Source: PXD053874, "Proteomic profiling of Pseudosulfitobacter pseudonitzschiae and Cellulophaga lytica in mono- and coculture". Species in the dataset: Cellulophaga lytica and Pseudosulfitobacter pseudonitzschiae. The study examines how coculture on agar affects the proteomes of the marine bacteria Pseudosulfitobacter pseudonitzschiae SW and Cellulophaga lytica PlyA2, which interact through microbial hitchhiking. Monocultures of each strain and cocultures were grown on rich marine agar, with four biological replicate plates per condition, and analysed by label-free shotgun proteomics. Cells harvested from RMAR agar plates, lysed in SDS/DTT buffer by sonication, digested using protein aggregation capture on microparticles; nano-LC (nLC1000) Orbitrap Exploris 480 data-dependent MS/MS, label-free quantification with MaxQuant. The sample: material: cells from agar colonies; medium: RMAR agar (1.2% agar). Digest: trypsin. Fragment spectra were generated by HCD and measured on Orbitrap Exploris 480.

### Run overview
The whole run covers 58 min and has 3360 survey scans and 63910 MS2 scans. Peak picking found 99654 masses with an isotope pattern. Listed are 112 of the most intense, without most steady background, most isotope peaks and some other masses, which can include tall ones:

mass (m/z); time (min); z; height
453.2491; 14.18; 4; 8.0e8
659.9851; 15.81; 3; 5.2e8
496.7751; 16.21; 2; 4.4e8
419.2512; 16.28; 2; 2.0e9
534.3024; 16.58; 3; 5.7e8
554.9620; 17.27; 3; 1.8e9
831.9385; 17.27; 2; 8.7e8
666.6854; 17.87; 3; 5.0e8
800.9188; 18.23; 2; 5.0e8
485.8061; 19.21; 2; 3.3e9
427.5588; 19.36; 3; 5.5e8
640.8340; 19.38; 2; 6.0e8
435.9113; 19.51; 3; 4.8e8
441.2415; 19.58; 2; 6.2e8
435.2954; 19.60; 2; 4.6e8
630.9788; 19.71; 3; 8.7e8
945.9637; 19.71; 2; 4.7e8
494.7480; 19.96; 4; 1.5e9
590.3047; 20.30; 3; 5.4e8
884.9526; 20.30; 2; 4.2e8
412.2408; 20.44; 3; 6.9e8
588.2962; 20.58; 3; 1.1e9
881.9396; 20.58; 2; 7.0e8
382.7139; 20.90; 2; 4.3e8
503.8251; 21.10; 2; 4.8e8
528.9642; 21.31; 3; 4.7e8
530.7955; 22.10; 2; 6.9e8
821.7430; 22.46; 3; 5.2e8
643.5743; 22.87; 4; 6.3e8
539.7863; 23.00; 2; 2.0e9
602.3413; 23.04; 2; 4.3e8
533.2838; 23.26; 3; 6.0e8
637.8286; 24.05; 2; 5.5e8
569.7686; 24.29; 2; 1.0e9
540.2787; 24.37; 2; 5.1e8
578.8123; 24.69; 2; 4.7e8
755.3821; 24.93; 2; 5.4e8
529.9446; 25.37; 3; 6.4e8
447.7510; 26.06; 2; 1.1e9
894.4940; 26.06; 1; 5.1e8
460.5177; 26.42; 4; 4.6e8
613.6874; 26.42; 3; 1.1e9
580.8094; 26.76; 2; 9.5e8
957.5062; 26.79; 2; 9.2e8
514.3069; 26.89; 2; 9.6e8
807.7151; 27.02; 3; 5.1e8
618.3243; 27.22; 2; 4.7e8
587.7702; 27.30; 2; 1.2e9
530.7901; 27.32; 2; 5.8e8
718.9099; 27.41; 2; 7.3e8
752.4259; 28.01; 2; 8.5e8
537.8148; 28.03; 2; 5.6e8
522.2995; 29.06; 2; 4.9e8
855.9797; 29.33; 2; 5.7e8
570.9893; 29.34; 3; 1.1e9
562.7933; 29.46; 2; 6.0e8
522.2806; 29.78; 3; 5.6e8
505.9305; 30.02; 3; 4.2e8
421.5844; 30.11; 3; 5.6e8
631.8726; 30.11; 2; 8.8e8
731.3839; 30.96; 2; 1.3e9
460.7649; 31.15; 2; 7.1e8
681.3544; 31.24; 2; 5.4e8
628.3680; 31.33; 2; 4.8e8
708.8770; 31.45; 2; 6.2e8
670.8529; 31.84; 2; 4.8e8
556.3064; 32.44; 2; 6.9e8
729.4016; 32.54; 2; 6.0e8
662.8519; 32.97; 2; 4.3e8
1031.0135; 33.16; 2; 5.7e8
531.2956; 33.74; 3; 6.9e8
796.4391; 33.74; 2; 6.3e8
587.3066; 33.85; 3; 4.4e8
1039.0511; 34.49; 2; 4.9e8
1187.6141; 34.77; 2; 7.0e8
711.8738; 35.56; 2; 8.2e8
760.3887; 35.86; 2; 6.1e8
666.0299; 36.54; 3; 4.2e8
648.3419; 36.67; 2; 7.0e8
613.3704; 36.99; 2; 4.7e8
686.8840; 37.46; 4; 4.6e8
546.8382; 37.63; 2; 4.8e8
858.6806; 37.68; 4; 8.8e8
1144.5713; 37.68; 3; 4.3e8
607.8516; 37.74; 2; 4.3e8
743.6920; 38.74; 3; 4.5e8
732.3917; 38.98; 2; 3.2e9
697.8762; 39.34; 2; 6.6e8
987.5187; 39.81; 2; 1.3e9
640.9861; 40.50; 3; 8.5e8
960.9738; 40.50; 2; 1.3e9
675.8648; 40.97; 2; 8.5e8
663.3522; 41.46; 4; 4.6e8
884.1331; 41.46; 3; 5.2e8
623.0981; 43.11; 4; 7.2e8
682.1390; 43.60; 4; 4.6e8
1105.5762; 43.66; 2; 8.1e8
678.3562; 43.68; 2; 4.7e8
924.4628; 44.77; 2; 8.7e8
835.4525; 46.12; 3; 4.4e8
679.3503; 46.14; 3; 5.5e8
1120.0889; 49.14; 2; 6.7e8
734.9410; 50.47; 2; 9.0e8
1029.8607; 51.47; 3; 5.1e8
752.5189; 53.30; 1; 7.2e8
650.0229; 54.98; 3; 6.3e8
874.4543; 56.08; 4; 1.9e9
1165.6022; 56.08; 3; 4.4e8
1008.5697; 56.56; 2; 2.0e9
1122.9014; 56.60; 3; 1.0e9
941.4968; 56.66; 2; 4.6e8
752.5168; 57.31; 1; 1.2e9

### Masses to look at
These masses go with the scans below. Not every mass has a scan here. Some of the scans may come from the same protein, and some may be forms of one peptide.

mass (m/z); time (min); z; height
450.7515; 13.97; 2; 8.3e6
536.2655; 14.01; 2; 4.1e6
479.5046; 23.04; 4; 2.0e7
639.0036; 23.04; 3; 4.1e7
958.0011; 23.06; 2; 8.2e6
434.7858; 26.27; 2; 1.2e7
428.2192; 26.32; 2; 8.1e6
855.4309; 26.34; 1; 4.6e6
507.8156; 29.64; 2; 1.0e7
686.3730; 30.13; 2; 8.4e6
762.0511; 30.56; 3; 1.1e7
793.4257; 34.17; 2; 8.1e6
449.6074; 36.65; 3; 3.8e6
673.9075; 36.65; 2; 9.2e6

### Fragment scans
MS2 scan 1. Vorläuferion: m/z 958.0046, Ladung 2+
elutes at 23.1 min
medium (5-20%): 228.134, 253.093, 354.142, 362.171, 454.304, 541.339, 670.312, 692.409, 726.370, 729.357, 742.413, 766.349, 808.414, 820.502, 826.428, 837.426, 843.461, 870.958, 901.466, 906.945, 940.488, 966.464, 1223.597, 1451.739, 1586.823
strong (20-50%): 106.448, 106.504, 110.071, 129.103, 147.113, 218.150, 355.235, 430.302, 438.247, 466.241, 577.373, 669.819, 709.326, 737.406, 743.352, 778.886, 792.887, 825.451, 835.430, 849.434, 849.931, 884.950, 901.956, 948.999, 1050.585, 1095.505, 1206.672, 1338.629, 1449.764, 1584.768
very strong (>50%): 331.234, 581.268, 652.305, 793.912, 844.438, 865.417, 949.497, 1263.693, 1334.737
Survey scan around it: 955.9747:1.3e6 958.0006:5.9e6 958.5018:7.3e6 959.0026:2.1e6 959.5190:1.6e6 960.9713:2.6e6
Top candidate: LNTHDAGGVTEKDFVLAK
Confidence: 0.99
Fragment annotation: 147.113 is y1, 218.150 is y2, 331.234 is y3, 430.302 is y4, 577.373 is y5, 1050.585 is y9, 1206.672 is y11, 1263.693 is y12, 1334.737 is y13, 1449.764 is y14, 1586.823 is y15, 793.912 is y15++, 844.438 is y16++, 901.466 is y17++, 228.134 is b2, 466.241 is b4, 581.268 is b5, 652.305 is b6, 709.326 is b7, 766.349 is b8, 865.417 is b9, 966.464 is b10, 1095.505 is b11, 1223.597 is b12, 1338.629 is b13, 669.819 is b13++, 743.352 is b14++, 1584.768 is b15, 792.887 is b15++, 849.434 is b16++, 884.950 is b17++, 129.103 is y1-H2O, 835.430 is y16-H2O++, 438.247 is a4, 837.426 is a9, 948.999 is parent-H2O++, 253.093 is internal-HD, 354.142 is internal-THD, 362.171 is internal-DFV, 110.071 is imm(H), 849.931 is b16++ isotope

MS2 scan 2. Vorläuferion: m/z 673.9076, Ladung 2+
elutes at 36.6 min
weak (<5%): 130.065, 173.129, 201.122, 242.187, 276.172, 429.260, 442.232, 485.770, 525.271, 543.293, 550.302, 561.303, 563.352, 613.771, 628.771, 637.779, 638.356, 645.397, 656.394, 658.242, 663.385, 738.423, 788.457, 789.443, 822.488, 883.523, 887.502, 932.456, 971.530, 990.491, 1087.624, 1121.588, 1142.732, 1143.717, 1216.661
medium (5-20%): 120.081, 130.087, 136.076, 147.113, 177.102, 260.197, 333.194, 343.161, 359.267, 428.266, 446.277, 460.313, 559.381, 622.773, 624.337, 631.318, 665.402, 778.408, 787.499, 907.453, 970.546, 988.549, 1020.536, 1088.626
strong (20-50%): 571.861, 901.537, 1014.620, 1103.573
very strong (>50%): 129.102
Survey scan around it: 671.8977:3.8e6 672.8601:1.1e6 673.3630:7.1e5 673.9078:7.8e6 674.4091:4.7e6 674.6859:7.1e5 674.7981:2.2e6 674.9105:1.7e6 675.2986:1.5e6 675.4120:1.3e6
Top candidate: GFKLNDIVTVLK
Confidence: 0.99
Fragment annotation: 147.113 is y1, 260.197 is y2, 359.267 is y3, 460.313 is y4, 559.381 is y5, 787.499 is y7, 901.537 is y8, 1014.620 is y9, 1142.732 is y10, 571.861 is y10++, 645.397 is y11++, 333.194 is b3, 446.277 is b4, 887.502 is b8, 988.549 is b9, 1087.624 is b10, 129.102 is y1-H2O, 130.087 is y1-NH3, 242.187 is y2-H2O, 883.523 is y8-H2O, 563.352 is y10-NH3++, 428.266 is b4-H2O, 543.293 is b5-NH3, 970.546 is b9-H2O, 971.530 is b9-NH3, 485.770 is b9-H2O++, 177.102 is a2, 665.402 is parent-NH3++, 173.129 is internal-VT-CO, 201.122 is internal-VT, 276.172 is internal-FK, 343.161 is internal-LND, 442.232 is internal-NDIV, 120.081 is imm(F), 1088.626 is b10 isotope

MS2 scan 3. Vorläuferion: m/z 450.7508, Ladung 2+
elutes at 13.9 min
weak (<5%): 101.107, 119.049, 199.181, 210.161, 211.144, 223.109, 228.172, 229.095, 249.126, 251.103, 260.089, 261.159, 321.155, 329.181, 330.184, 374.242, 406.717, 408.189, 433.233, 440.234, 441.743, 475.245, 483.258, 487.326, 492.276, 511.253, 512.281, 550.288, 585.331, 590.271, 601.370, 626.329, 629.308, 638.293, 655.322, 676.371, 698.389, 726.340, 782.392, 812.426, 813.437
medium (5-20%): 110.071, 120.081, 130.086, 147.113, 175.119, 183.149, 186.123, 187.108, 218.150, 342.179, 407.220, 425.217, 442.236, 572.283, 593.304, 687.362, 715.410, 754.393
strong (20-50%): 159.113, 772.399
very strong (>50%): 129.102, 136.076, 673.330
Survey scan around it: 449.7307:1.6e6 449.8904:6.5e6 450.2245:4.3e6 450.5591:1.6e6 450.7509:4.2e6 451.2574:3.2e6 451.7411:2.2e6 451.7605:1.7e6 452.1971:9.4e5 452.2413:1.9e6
Top candidate: KVTFYSR
Confidence: 0.99
Fragment annotation: 175.119 is y1, 425.217 is y3, 572.283 is y4, 673.330 is y5, 772.399 is y6, 228.172 is b2, 408.189 is y3-NH3, 655.322 is y5-H2O, 754.393 is y6-H2O, 210.161 is b2-H2O, 211.144 is b2-NH3, 101.107 is a1, 441.743 is parent-H2O++, 442.236 is parent-NH3++, 223.109 is internal-YS-CO, 251.103 is internal-YS, 511.253 is internal-VTFY, 120.081 is imm(F), 136.076 is imm(Y)

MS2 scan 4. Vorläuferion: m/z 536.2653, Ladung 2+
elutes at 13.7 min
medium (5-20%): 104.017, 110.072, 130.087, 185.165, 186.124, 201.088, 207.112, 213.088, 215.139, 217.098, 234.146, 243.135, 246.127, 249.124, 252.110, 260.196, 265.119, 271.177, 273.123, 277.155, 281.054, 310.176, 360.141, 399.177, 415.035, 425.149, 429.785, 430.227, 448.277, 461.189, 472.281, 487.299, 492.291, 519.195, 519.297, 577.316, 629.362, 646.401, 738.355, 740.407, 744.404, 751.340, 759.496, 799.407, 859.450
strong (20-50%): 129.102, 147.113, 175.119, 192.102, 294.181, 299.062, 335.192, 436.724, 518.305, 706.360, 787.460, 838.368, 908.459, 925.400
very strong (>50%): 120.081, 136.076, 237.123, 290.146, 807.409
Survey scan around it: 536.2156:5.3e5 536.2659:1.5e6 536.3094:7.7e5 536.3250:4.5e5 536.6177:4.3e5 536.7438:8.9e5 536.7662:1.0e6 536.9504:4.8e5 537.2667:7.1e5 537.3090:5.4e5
Top candidate: YTTEEITSK
Confidence: 0.99
Fragment annotation: 147.113 is y1, 234.146 is y2, 335.192 is y3, 448.277 is y4, 577.316 is y5, 706.360 is y6, 807.409 is y7, 908.459 is y8, 265.119 is b2, 838.368 is b7, 925.400 is b8, 129.102 is y1-H2O, 130.087 is y1-NH3, 237.123 is a2, 360.141 is internal-TEE, 461.189 is internal-TTEE, 136.076 is imm(Y)

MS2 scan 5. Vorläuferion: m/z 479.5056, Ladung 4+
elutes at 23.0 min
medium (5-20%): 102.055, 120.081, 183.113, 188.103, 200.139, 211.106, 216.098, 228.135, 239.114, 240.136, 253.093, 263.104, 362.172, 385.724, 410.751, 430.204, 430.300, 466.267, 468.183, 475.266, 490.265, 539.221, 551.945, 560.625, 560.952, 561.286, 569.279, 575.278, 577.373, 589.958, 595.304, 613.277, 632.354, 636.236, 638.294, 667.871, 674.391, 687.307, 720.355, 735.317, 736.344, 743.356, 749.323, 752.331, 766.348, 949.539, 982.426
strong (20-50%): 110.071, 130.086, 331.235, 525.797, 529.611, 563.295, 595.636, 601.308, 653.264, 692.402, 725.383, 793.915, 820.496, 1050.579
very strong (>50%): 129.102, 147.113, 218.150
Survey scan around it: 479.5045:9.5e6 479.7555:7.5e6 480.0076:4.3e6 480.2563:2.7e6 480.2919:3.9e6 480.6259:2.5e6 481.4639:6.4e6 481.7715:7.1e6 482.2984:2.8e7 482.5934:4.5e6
The same neutral mass as scan 1, in a different charge state and at about the same time. Shared peaks include scan 1's b14++, y1, y2, y3, y4, y5, y9 and y15++.
Top candidate: LNTHDAGGVTEKDFVLAK
Confidence: 0.99
Fragment annotation: 147.113 is y1, 218.150 is y2, 331.235 is y3, 430.300 is y4, 577.373 is y5, 692.402 is y6, 820.496 is y7, 410.751 is y7++, 949.539 is y8, 1050.579 is y9, 525.797 is y9++, 632.354 is y12++, 667.871 is y13++, 725.383 is y14++, 793.915 is y15++, 529.611 is y15+++, 563.295 is y16+++, 601.308 is y17+++, 228.135 is b2, 766.348 is b8, 743.356 is b14++, 129.102 is y1-H2O, 130.086 is y1-NH3, 674.391 is y6-H2O, 466.267 is y8-H2O++, 211.106 is b2-NH3, 749.323 is b8-NH3, 200.139 is a2, 188.103 is internal-NT-CO, 216.098 is internal-NT, 239.114 is internal-TH, 253.093 is internal-HD, 263.104 is internal-DF, 362.172 is internal-DFV, 468.183 is internal-NTHD, 490.265 is internal-KDFV, 102.055 is imm(E), 110.071 is imm(H), 120.081 is imm(F)

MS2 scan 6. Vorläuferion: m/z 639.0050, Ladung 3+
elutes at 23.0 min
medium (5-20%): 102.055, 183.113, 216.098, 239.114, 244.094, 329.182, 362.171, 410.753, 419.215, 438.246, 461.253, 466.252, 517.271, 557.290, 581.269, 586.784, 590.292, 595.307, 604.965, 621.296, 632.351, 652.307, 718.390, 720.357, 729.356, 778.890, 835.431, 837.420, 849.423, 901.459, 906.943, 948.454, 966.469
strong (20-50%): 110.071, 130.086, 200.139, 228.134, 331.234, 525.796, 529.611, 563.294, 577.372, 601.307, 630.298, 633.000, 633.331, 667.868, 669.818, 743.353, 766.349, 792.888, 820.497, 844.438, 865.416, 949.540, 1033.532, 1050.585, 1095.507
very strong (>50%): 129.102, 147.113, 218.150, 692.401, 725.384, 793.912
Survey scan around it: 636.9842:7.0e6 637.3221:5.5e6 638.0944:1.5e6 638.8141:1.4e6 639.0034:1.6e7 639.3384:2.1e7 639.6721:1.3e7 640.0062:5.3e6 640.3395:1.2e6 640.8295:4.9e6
Same neutral mass as scan 5, at another charge and at about the same time. The peaks in common include scan 5's y9++, y12++, y13++, y14++, y15++, y15+++, y16+++ and y17+++.
Top candidate: LNTHDAGGVTEKDFVLAK
Confidence: 0.99
Fragment annotation: 147.113 is y1, 218.150 is y2, 331.234 is y3, 577.372 is y5, 692.401 is y6, 820.497 is y7, 410.753 is y7++, 949.540 is y8, 1050.585 is y9, 525.796 is y9++, 632.351 is y12++, 667.868 is y13++, 725.384 is y14++, 793.912 is y15++, 529.611 is y15+++, 844.438 is y16++, 563.294 is y16+++, 901.459 is y17++, 601.307 is y17+++, 228.134 is b2, 329.182 is b3, 581.269 is b5, 652.307 is b6, 766.349 is b8, 865.416 is b9, 966.469 is b10, 1095.507 is b11, 669.818 is b13++, 743.353 is b14++, 792.888 is b15++, 849.423 is b16++, 129.102 is y1-H2O, 130.086 is y1-NH3, 835.431 is y16-H2O++, 948.454 is b10-H2O, 200.139 is a2, 837.420 is a9, 633.000 is parent-H2O+++, 633.331 is parent-NH3+++, 216.098 is internal-NT, 239.114 is internal-TH, 244.094 is internal-DAG, 362.171 is internal-DFV, 102.055 is imm(E), 110.071 is imm(H)

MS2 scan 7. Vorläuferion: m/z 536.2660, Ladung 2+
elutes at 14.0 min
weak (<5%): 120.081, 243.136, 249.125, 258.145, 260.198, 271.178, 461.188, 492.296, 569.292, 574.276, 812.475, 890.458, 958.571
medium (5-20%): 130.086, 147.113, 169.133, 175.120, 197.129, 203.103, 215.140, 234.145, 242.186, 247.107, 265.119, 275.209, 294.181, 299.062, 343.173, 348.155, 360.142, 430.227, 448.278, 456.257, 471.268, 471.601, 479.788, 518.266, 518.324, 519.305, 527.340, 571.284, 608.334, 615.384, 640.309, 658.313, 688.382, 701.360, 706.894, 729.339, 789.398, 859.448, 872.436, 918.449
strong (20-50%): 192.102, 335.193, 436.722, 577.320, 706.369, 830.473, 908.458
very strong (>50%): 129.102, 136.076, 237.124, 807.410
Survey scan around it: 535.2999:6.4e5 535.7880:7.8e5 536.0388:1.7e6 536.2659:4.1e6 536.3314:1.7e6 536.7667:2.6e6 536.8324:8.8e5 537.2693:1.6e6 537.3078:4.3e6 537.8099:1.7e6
Same precursor as scan 4 and at about the same time. Recurring here: scan 4's y1, y2, y3, y4, y5, y6, y7 and y8.
Top candidate: YTTEEITSK
Confidence: 0.99
Fragment annotation: 147.113 is y1, 234.145 is y2, 335.193 is y3, 448.278 is y4, 577.320 is y5, 706.369 is y6, 807.410 is y7, 908.458 is y8, 265.119 is b2, 129.102 is y1-H2O, 130.086 is y1-NH3, 789.398 is y7-H2O, 247.107 is b2-H2O, 348.155 is b3-H2O, 237.124 is a2, 197.129 is internal-IT-H2O, 203.103 is internal-TT, 215.140 is internal-IT, 243.136 is internal-EI, 360.142 is internal-TEE, 461.188 is internal-TTEE, 136.076 is imm(Y)

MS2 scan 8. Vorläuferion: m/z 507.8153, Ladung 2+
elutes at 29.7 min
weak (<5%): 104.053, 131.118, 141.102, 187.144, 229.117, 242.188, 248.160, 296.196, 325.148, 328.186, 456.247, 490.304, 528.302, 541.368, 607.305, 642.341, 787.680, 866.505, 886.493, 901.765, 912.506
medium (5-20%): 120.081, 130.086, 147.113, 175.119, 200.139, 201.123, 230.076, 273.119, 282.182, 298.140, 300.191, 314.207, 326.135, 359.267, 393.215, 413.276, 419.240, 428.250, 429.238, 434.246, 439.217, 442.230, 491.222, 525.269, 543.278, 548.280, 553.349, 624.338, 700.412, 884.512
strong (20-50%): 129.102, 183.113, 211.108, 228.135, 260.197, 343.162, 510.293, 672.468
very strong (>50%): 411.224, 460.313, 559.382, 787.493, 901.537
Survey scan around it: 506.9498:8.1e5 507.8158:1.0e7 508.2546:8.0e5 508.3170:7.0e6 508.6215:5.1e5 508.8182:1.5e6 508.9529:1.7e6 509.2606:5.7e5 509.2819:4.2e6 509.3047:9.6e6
Against scan 2, the neutral mass is about 332.18 Da lighter. Recurring here: that scan's y1, y2, y3, y4, y5, y7 and y8.
Top candidate: LNDIVTVLK
Confidence: 0.99
Fragment annotation: 147.113 is y1, 260.197 is y2, 359.267 is y3, 460.313 is y4, 559.382 is y5, 672.468 is y6, 787.493 is y7, 901.537 is y8, 228.135 is b2, 343.162 is b3, 456.247 is b4, 129.102 is y1-H2O, 130.086 is y1-NH3, 242.188 is y2-H2O, 541.368 is y5-H2O, 884.512 is y8-NH3, 211.108 is b2-NH3, 325.148 is b3-H2O, 326.135 is b3-NH3, 439.217 is b4-NH3, 200.139 is a2, 428.250 is a4, 183.113 is internal-VT-H2O, 201.123 is internal-VT, 229.117 is internal-DI, 230.076 is internal-ND, 282.182 is internal-VTV-H2O, 296.196 is internal-IVT-H2O, 300.191 is internal-VTV, 314.207 is internal-IVT, 328.186 is internal-DIV, 413.276 is internal-IVTV, 429.238 is internal-DIVT, 442.230 is internal-NDIV

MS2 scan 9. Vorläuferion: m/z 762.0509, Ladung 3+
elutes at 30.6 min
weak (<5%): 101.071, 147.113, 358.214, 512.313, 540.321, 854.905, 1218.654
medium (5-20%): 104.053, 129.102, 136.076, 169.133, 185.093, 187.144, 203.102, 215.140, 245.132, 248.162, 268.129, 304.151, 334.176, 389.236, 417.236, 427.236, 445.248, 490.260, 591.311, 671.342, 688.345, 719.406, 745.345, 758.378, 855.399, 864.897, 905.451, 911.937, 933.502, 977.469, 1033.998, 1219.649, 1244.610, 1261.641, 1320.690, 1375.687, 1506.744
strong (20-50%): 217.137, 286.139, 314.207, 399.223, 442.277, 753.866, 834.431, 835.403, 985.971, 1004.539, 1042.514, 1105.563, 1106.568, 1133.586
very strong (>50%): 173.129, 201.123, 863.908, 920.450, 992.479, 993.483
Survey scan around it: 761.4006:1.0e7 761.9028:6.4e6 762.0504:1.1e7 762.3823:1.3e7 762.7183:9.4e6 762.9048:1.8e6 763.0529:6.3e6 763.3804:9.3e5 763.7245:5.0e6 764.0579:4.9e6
Top candidate: TVLMLGYMNQEAVDKTNQTK
Confidence: 0.99
Fragment annotation: 147.113 is y1, 248.162 is y2, 490.260 is y4, 591.311 is y5, 719.406 is y6, 834.431 is y7, 933.502 is y8, 1004.539 is y9, 1133.586 is y10, 1261.641 is y11, 1375.687 is y12, 688.345 is y12++, 753.866 is y13++, 835.403 is y14++, 863.908 is y15++, 920.450 is y16++, 985.971 is y17++, 1042.514 is y18++, 201.123 is b2, 314.207 is b3, 445.248 is b4, 129.102 is y1-H2O, 1244.610 is y11-NH3, 854.905 is y15-H2O++, 855.399 is y15-NH3++, 911.937 is y16-NH3++, 1033.998 is y18-NH3++, 427.236 is b4-H2O, 540.321 is b5-H2O, 173.129 is a2, 217.137 is internal-LM-CO, 245.132 is internal-LM, 286.139 is internal-AVD, 334.176 is internal-LGY, 358.214 is internal-LML, 101.071 is imm(Q), 104.053 is imm(M), 136.076 is imm(Y)
Likely interfering peptide: TTTIISFSNDPVAR, 2+, precursor 761.40. Ions: 203.102 is b2, 304.151 is b3, 417.236 is b4, 442.277 is y4, 758.378 is y7, 905.451 is y8, 992.479 is y9, 1105.563 is y10, 1218.654 is y11

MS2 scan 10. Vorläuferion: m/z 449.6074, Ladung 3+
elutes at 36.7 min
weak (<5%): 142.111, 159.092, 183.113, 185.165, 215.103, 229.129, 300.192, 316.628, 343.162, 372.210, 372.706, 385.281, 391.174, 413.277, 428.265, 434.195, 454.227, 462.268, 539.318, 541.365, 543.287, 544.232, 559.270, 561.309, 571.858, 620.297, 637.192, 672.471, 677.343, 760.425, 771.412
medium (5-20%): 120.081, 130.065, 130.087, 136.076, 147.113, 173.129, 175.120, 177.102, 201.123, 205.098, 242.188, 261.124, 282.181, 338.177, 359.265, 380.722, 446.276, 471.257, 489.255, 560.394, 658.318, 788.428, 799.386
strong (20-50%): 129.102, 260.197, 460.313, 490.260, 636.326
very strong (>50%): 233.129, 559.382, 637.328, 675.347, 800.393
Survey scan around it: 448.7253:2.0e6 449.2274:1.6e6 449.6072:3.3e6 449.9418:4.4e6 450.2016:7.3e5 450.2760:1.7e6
The same neutral mass as scan 2, at another charge and at about the same time. Shared peaks include scan 2's b4, y1, y2, y3, y4, y5 and y10++.
Top candidate: GFKLNDIVTVLK
Confidence: 0.99
Fragment annotation: 147.113 is y1, 260.197 is y2, 359.265 is y3, 460.313 is y4, 559.382 is y5, 672.471 is y6, 571.858 is y10++, 205.098 is b2, 446.276 is b4, 675.347 is b6, 338.177 is b6++, 788.428 is b7, 129.102 is y1-H2O, 130.087 is y1-NH3, 242.188 is y2-H2O, 541.365 is y5-H2O, 428.265 is b4-H2O, 543.287 is b5-NH3, 658.318 is b6-NH3, 771.412 is b7-NH3, 177.102 is a2, 282.181 is internal-VTV-H2O, 300.192 is internal-VTV, 343.162 is internal-LND, 413.277 is internal-IVTV, 471.257 is internal-KLND, 120.081 is imm(F)

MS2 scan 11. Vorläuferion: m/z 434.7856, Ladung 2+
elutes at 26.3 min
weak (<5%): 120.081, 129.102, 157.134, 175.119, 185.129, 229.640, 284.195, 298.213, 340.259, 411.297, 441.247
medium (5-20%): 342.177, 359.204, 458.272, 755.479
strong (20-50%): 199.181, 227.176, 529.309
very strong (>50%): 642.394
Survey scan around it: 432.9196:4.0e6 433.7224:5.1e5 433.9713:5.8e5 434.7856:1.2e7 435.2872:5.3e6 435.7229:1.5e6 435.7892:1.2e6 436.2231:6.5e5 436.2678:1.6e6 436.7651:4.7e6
Top candidate: ILAVTVPR
Confidence: 0.99
Fragment annotation: 175.119 is y1, 642.394 is y6, 755.479 is y7, 227.176 is b2, 298.213 is b3, 199.181 is a2, 157.134 is internal-LA-CO, 185.129 is internal-LA, 284.195 is internal-LAV

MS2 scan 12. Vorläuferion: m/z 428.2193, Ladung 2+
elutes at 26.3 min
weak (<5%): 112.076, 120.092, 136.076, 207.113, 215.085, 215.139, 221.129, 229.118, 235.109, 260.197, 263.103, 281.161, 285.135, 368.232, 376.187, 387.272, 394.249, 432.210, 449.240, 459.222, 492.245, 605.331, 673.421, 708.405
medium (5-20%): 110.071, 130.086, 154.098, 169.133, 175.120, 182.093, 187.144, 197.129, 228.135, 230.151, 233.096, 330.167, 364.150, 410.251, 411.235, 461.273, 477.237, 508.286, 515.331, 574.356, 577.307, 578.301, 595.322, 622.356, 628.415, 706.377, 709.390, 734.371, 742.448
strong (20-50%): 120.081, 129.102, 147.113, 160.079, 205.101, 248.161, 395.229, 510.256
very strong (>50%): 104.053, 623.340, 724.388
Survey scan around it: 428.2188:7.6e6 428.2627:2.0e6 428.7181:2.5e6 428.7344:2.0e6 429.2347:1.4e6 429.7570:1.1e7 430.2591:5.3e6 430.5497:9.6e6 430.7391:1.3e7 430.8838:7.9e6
Top candidate: MTIDFTK
Confidence: 0.99
Fragment annotation: 147.113 is y1, 248.161 is y2, 395.229 is y3, 510.256 is y4, 623.340 is y5, 724.388 is y6, 233.096 is b2, 129.102 is y1-H2O, 130.086 is y1-NH3, 230.151 is y2-H2O, 492.245 is y4-H2O, 605.331 is y5-H2O, 706.377 is y6-H2O, 215.085 is b2-H2O, 205.101 is a2, 187.144 is internal-TI-CO, 197.129 is internal-TI-H2O, 215.139 is internal-TI, 229.118 is internal-ID, 235.109 is internal-DF-CO, 263.103 is internal-DF, 330.167 is internal-TID, 364.150 is internal-DFT, 376.187 is internal-IDF, 477.237 is internal-TIDF, 104.053 is imm(M), 120.081 is imm(F)

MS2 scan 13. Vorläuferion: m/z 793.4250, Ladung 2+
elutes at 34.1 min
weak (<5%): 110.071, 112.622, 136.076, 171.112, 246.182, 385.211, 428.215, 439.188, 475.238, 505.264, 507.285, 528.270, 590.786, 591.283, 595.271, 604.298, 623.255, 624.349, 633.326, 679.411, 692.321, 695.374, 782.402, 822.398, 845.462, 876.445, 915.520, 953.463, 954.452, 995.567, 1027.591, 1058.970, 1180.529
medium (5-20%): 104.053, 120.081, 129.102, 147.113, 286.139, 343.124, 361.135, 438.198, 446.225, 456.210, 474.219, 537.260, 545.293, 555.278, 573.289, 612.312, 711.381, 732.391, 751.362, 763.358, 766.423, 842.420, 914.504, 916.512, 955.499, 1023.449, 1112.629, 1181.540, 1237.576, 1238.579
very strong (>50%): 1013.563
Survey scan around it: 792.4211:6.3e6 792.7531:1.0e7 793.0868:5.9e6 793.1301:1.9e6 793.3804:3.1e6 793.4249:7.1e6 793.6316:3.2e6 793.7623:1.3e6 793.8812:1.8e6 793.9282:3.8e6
Top candidate: STDGLVPAIVQDAATK
Confidence: 0.99
Fragment annotation: 147.113 is y1, 505.264 is y5, 633.326 is y6, 732.391 is y7, 916.512 is y9, 1013.563 is y10, 507.285 is y10++, 1112.629 is y11, 361.135 is b4, 474.219 is b5, 573.289 is b6, 129.102 is y1-H2O, 343.124 is b4-H2O, 456.210 is b5-H2O, 555.278 is b6-H2O, 446.225 is a5, 545.293 is a6, 171.112 is internal-GL, 286.139 is internal-DGL, 385.211 is internal-DGLV
Likely interfering peptide: KSNPNAVMIVAPSDHWIEDENAFENDVK, 4+, precursor 793.13. Ions: 246.182 is y2, 604.298 is y5, 612.312 is b6, 711.381 is b7, 751.362 is y6, 822.398 is y7, 842.420 is b8, 955.499 is b9

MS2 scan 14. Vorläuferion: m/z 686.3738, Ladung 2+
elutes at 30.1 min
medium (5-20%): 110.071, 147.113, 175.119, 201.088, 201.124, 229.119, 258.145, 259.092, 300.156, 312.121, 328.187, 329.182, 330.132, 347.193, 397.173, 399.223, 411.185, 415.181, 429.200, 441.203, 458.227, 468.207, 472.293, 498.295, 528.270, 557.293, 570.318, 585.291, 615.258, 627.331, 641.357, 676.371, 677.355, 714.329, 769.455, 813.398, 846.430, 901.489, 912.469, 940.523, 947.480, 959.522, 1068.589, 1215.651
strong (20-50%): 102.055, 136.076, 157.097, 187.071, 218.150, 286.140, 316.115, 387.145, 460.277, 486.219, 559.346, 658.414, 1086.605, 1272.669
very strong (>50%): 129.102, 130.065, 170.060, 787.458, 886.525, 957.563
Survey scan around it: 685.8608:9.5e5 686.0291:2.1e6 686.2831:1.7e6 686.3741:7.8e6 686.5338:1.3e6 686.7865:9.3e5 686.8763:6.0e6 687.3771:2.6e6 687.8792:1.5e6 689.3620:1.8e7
Top candidate: VGEEAVEVVIEAK
Confidence: 0.99
Fragment annotation: 147.113 is y1, 218.150 is y2, 347.193 is y3, 460.277 is y4, 559.346 is y5, 658.414 is y6, 787.458 is y7, 886.525 is y8, 957.563 is y9, 1086.605 is y10, 1215.651 is y11, 1272.669 is y12, 157.097 is b2, 286.140 is b3, 415.181 is b4, 486.219 is b5, 585.291 is b6, 714.329 is b7, 813.398 is b8, 912.469 is b9, 201.124 is y2-NH3, 329.182 is y3-H2O, 1068.589 is y10-H2O, 397.173 is b4-H2O, 468.207 is b5-H2O, 129.102 is a2, 258.145 is a3, 458.227 is a5, 557.293 is a6, 187.071 is internal-GE, 201.088 is internal-EA, 229.119 is internal-VE, 259.092 is internal-EE, 300.156 is internal-EAV, 312.121 is internal-EEA-H2O, 316.115 is internal-GEE, 328.187 is internal-VEV, 330.132 is internal-EEA, 399.223 is internal-AVEV, 429.200 is internal-EEAV, 102.055 is imm(E)

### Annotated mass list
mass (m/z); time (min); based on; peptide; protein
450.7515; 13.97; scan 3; KVTFYSR; hisI
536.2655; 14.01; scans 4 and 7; YTTEEITSK; Putative pterin-4-alpha-carbinolamine dehydratase (F0RHL7)
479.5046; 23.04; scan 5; LNTHDAGGVTEKDFVLAK; Putative pterin-4-alpha-carbinolamine dehydratase (F0RHL7)
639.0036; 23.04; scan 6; LNTHDAGGVTEKDFVLAK; Putative pterin-4-alpha-carbinolamine dehydratase (F0RHL7)
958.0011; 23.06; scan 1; LNTHDAGGVTEKDFVLAK; Putative pterin-4-alpha-carbinolamine dehydratase (F0RHL7)
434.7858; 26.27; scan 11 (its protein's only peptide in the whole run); ILAVTVPR; Transglycosylase SLT domain protein (A0A221K1D4) (rests on one peptide)
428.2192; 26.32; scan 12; MTIDFTK; hisI
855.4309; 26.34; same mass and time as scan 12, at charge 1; MTIDFTK; hisI
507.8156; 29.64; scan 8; LNDIVTVLK; hisI
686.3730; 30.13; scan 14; VGEEAVEVVIEAK; hisI
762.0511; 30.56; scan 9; TVLMLGYMNQEAVDKTNQTK; hisI
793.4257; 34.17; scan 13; STDGLVPAIVQDAATK; hisI
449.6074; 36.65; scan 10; GFKLNDIVTVLK; hisI
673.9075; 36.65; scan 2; GFKLNDIVTVLK; hisI

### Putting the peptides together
- Scans 1, 4, 5, 6 and 7: 2 peptides of Putative pterin-4-alpha-carbinolamine dehydratase (Celly_0291, F0RHL7). These scans cover residues 4-12 and 69-86 of its 95 residues.
- Scans 2, 3, 8, 9, 10, 12, 13 and 14: 7 peptides of Histidine biosynthesis bifunctional protein HisIE (hisI, F0RCA5). These scans cover residues 1-50, 146-158 and 184-195 of its 198 residues.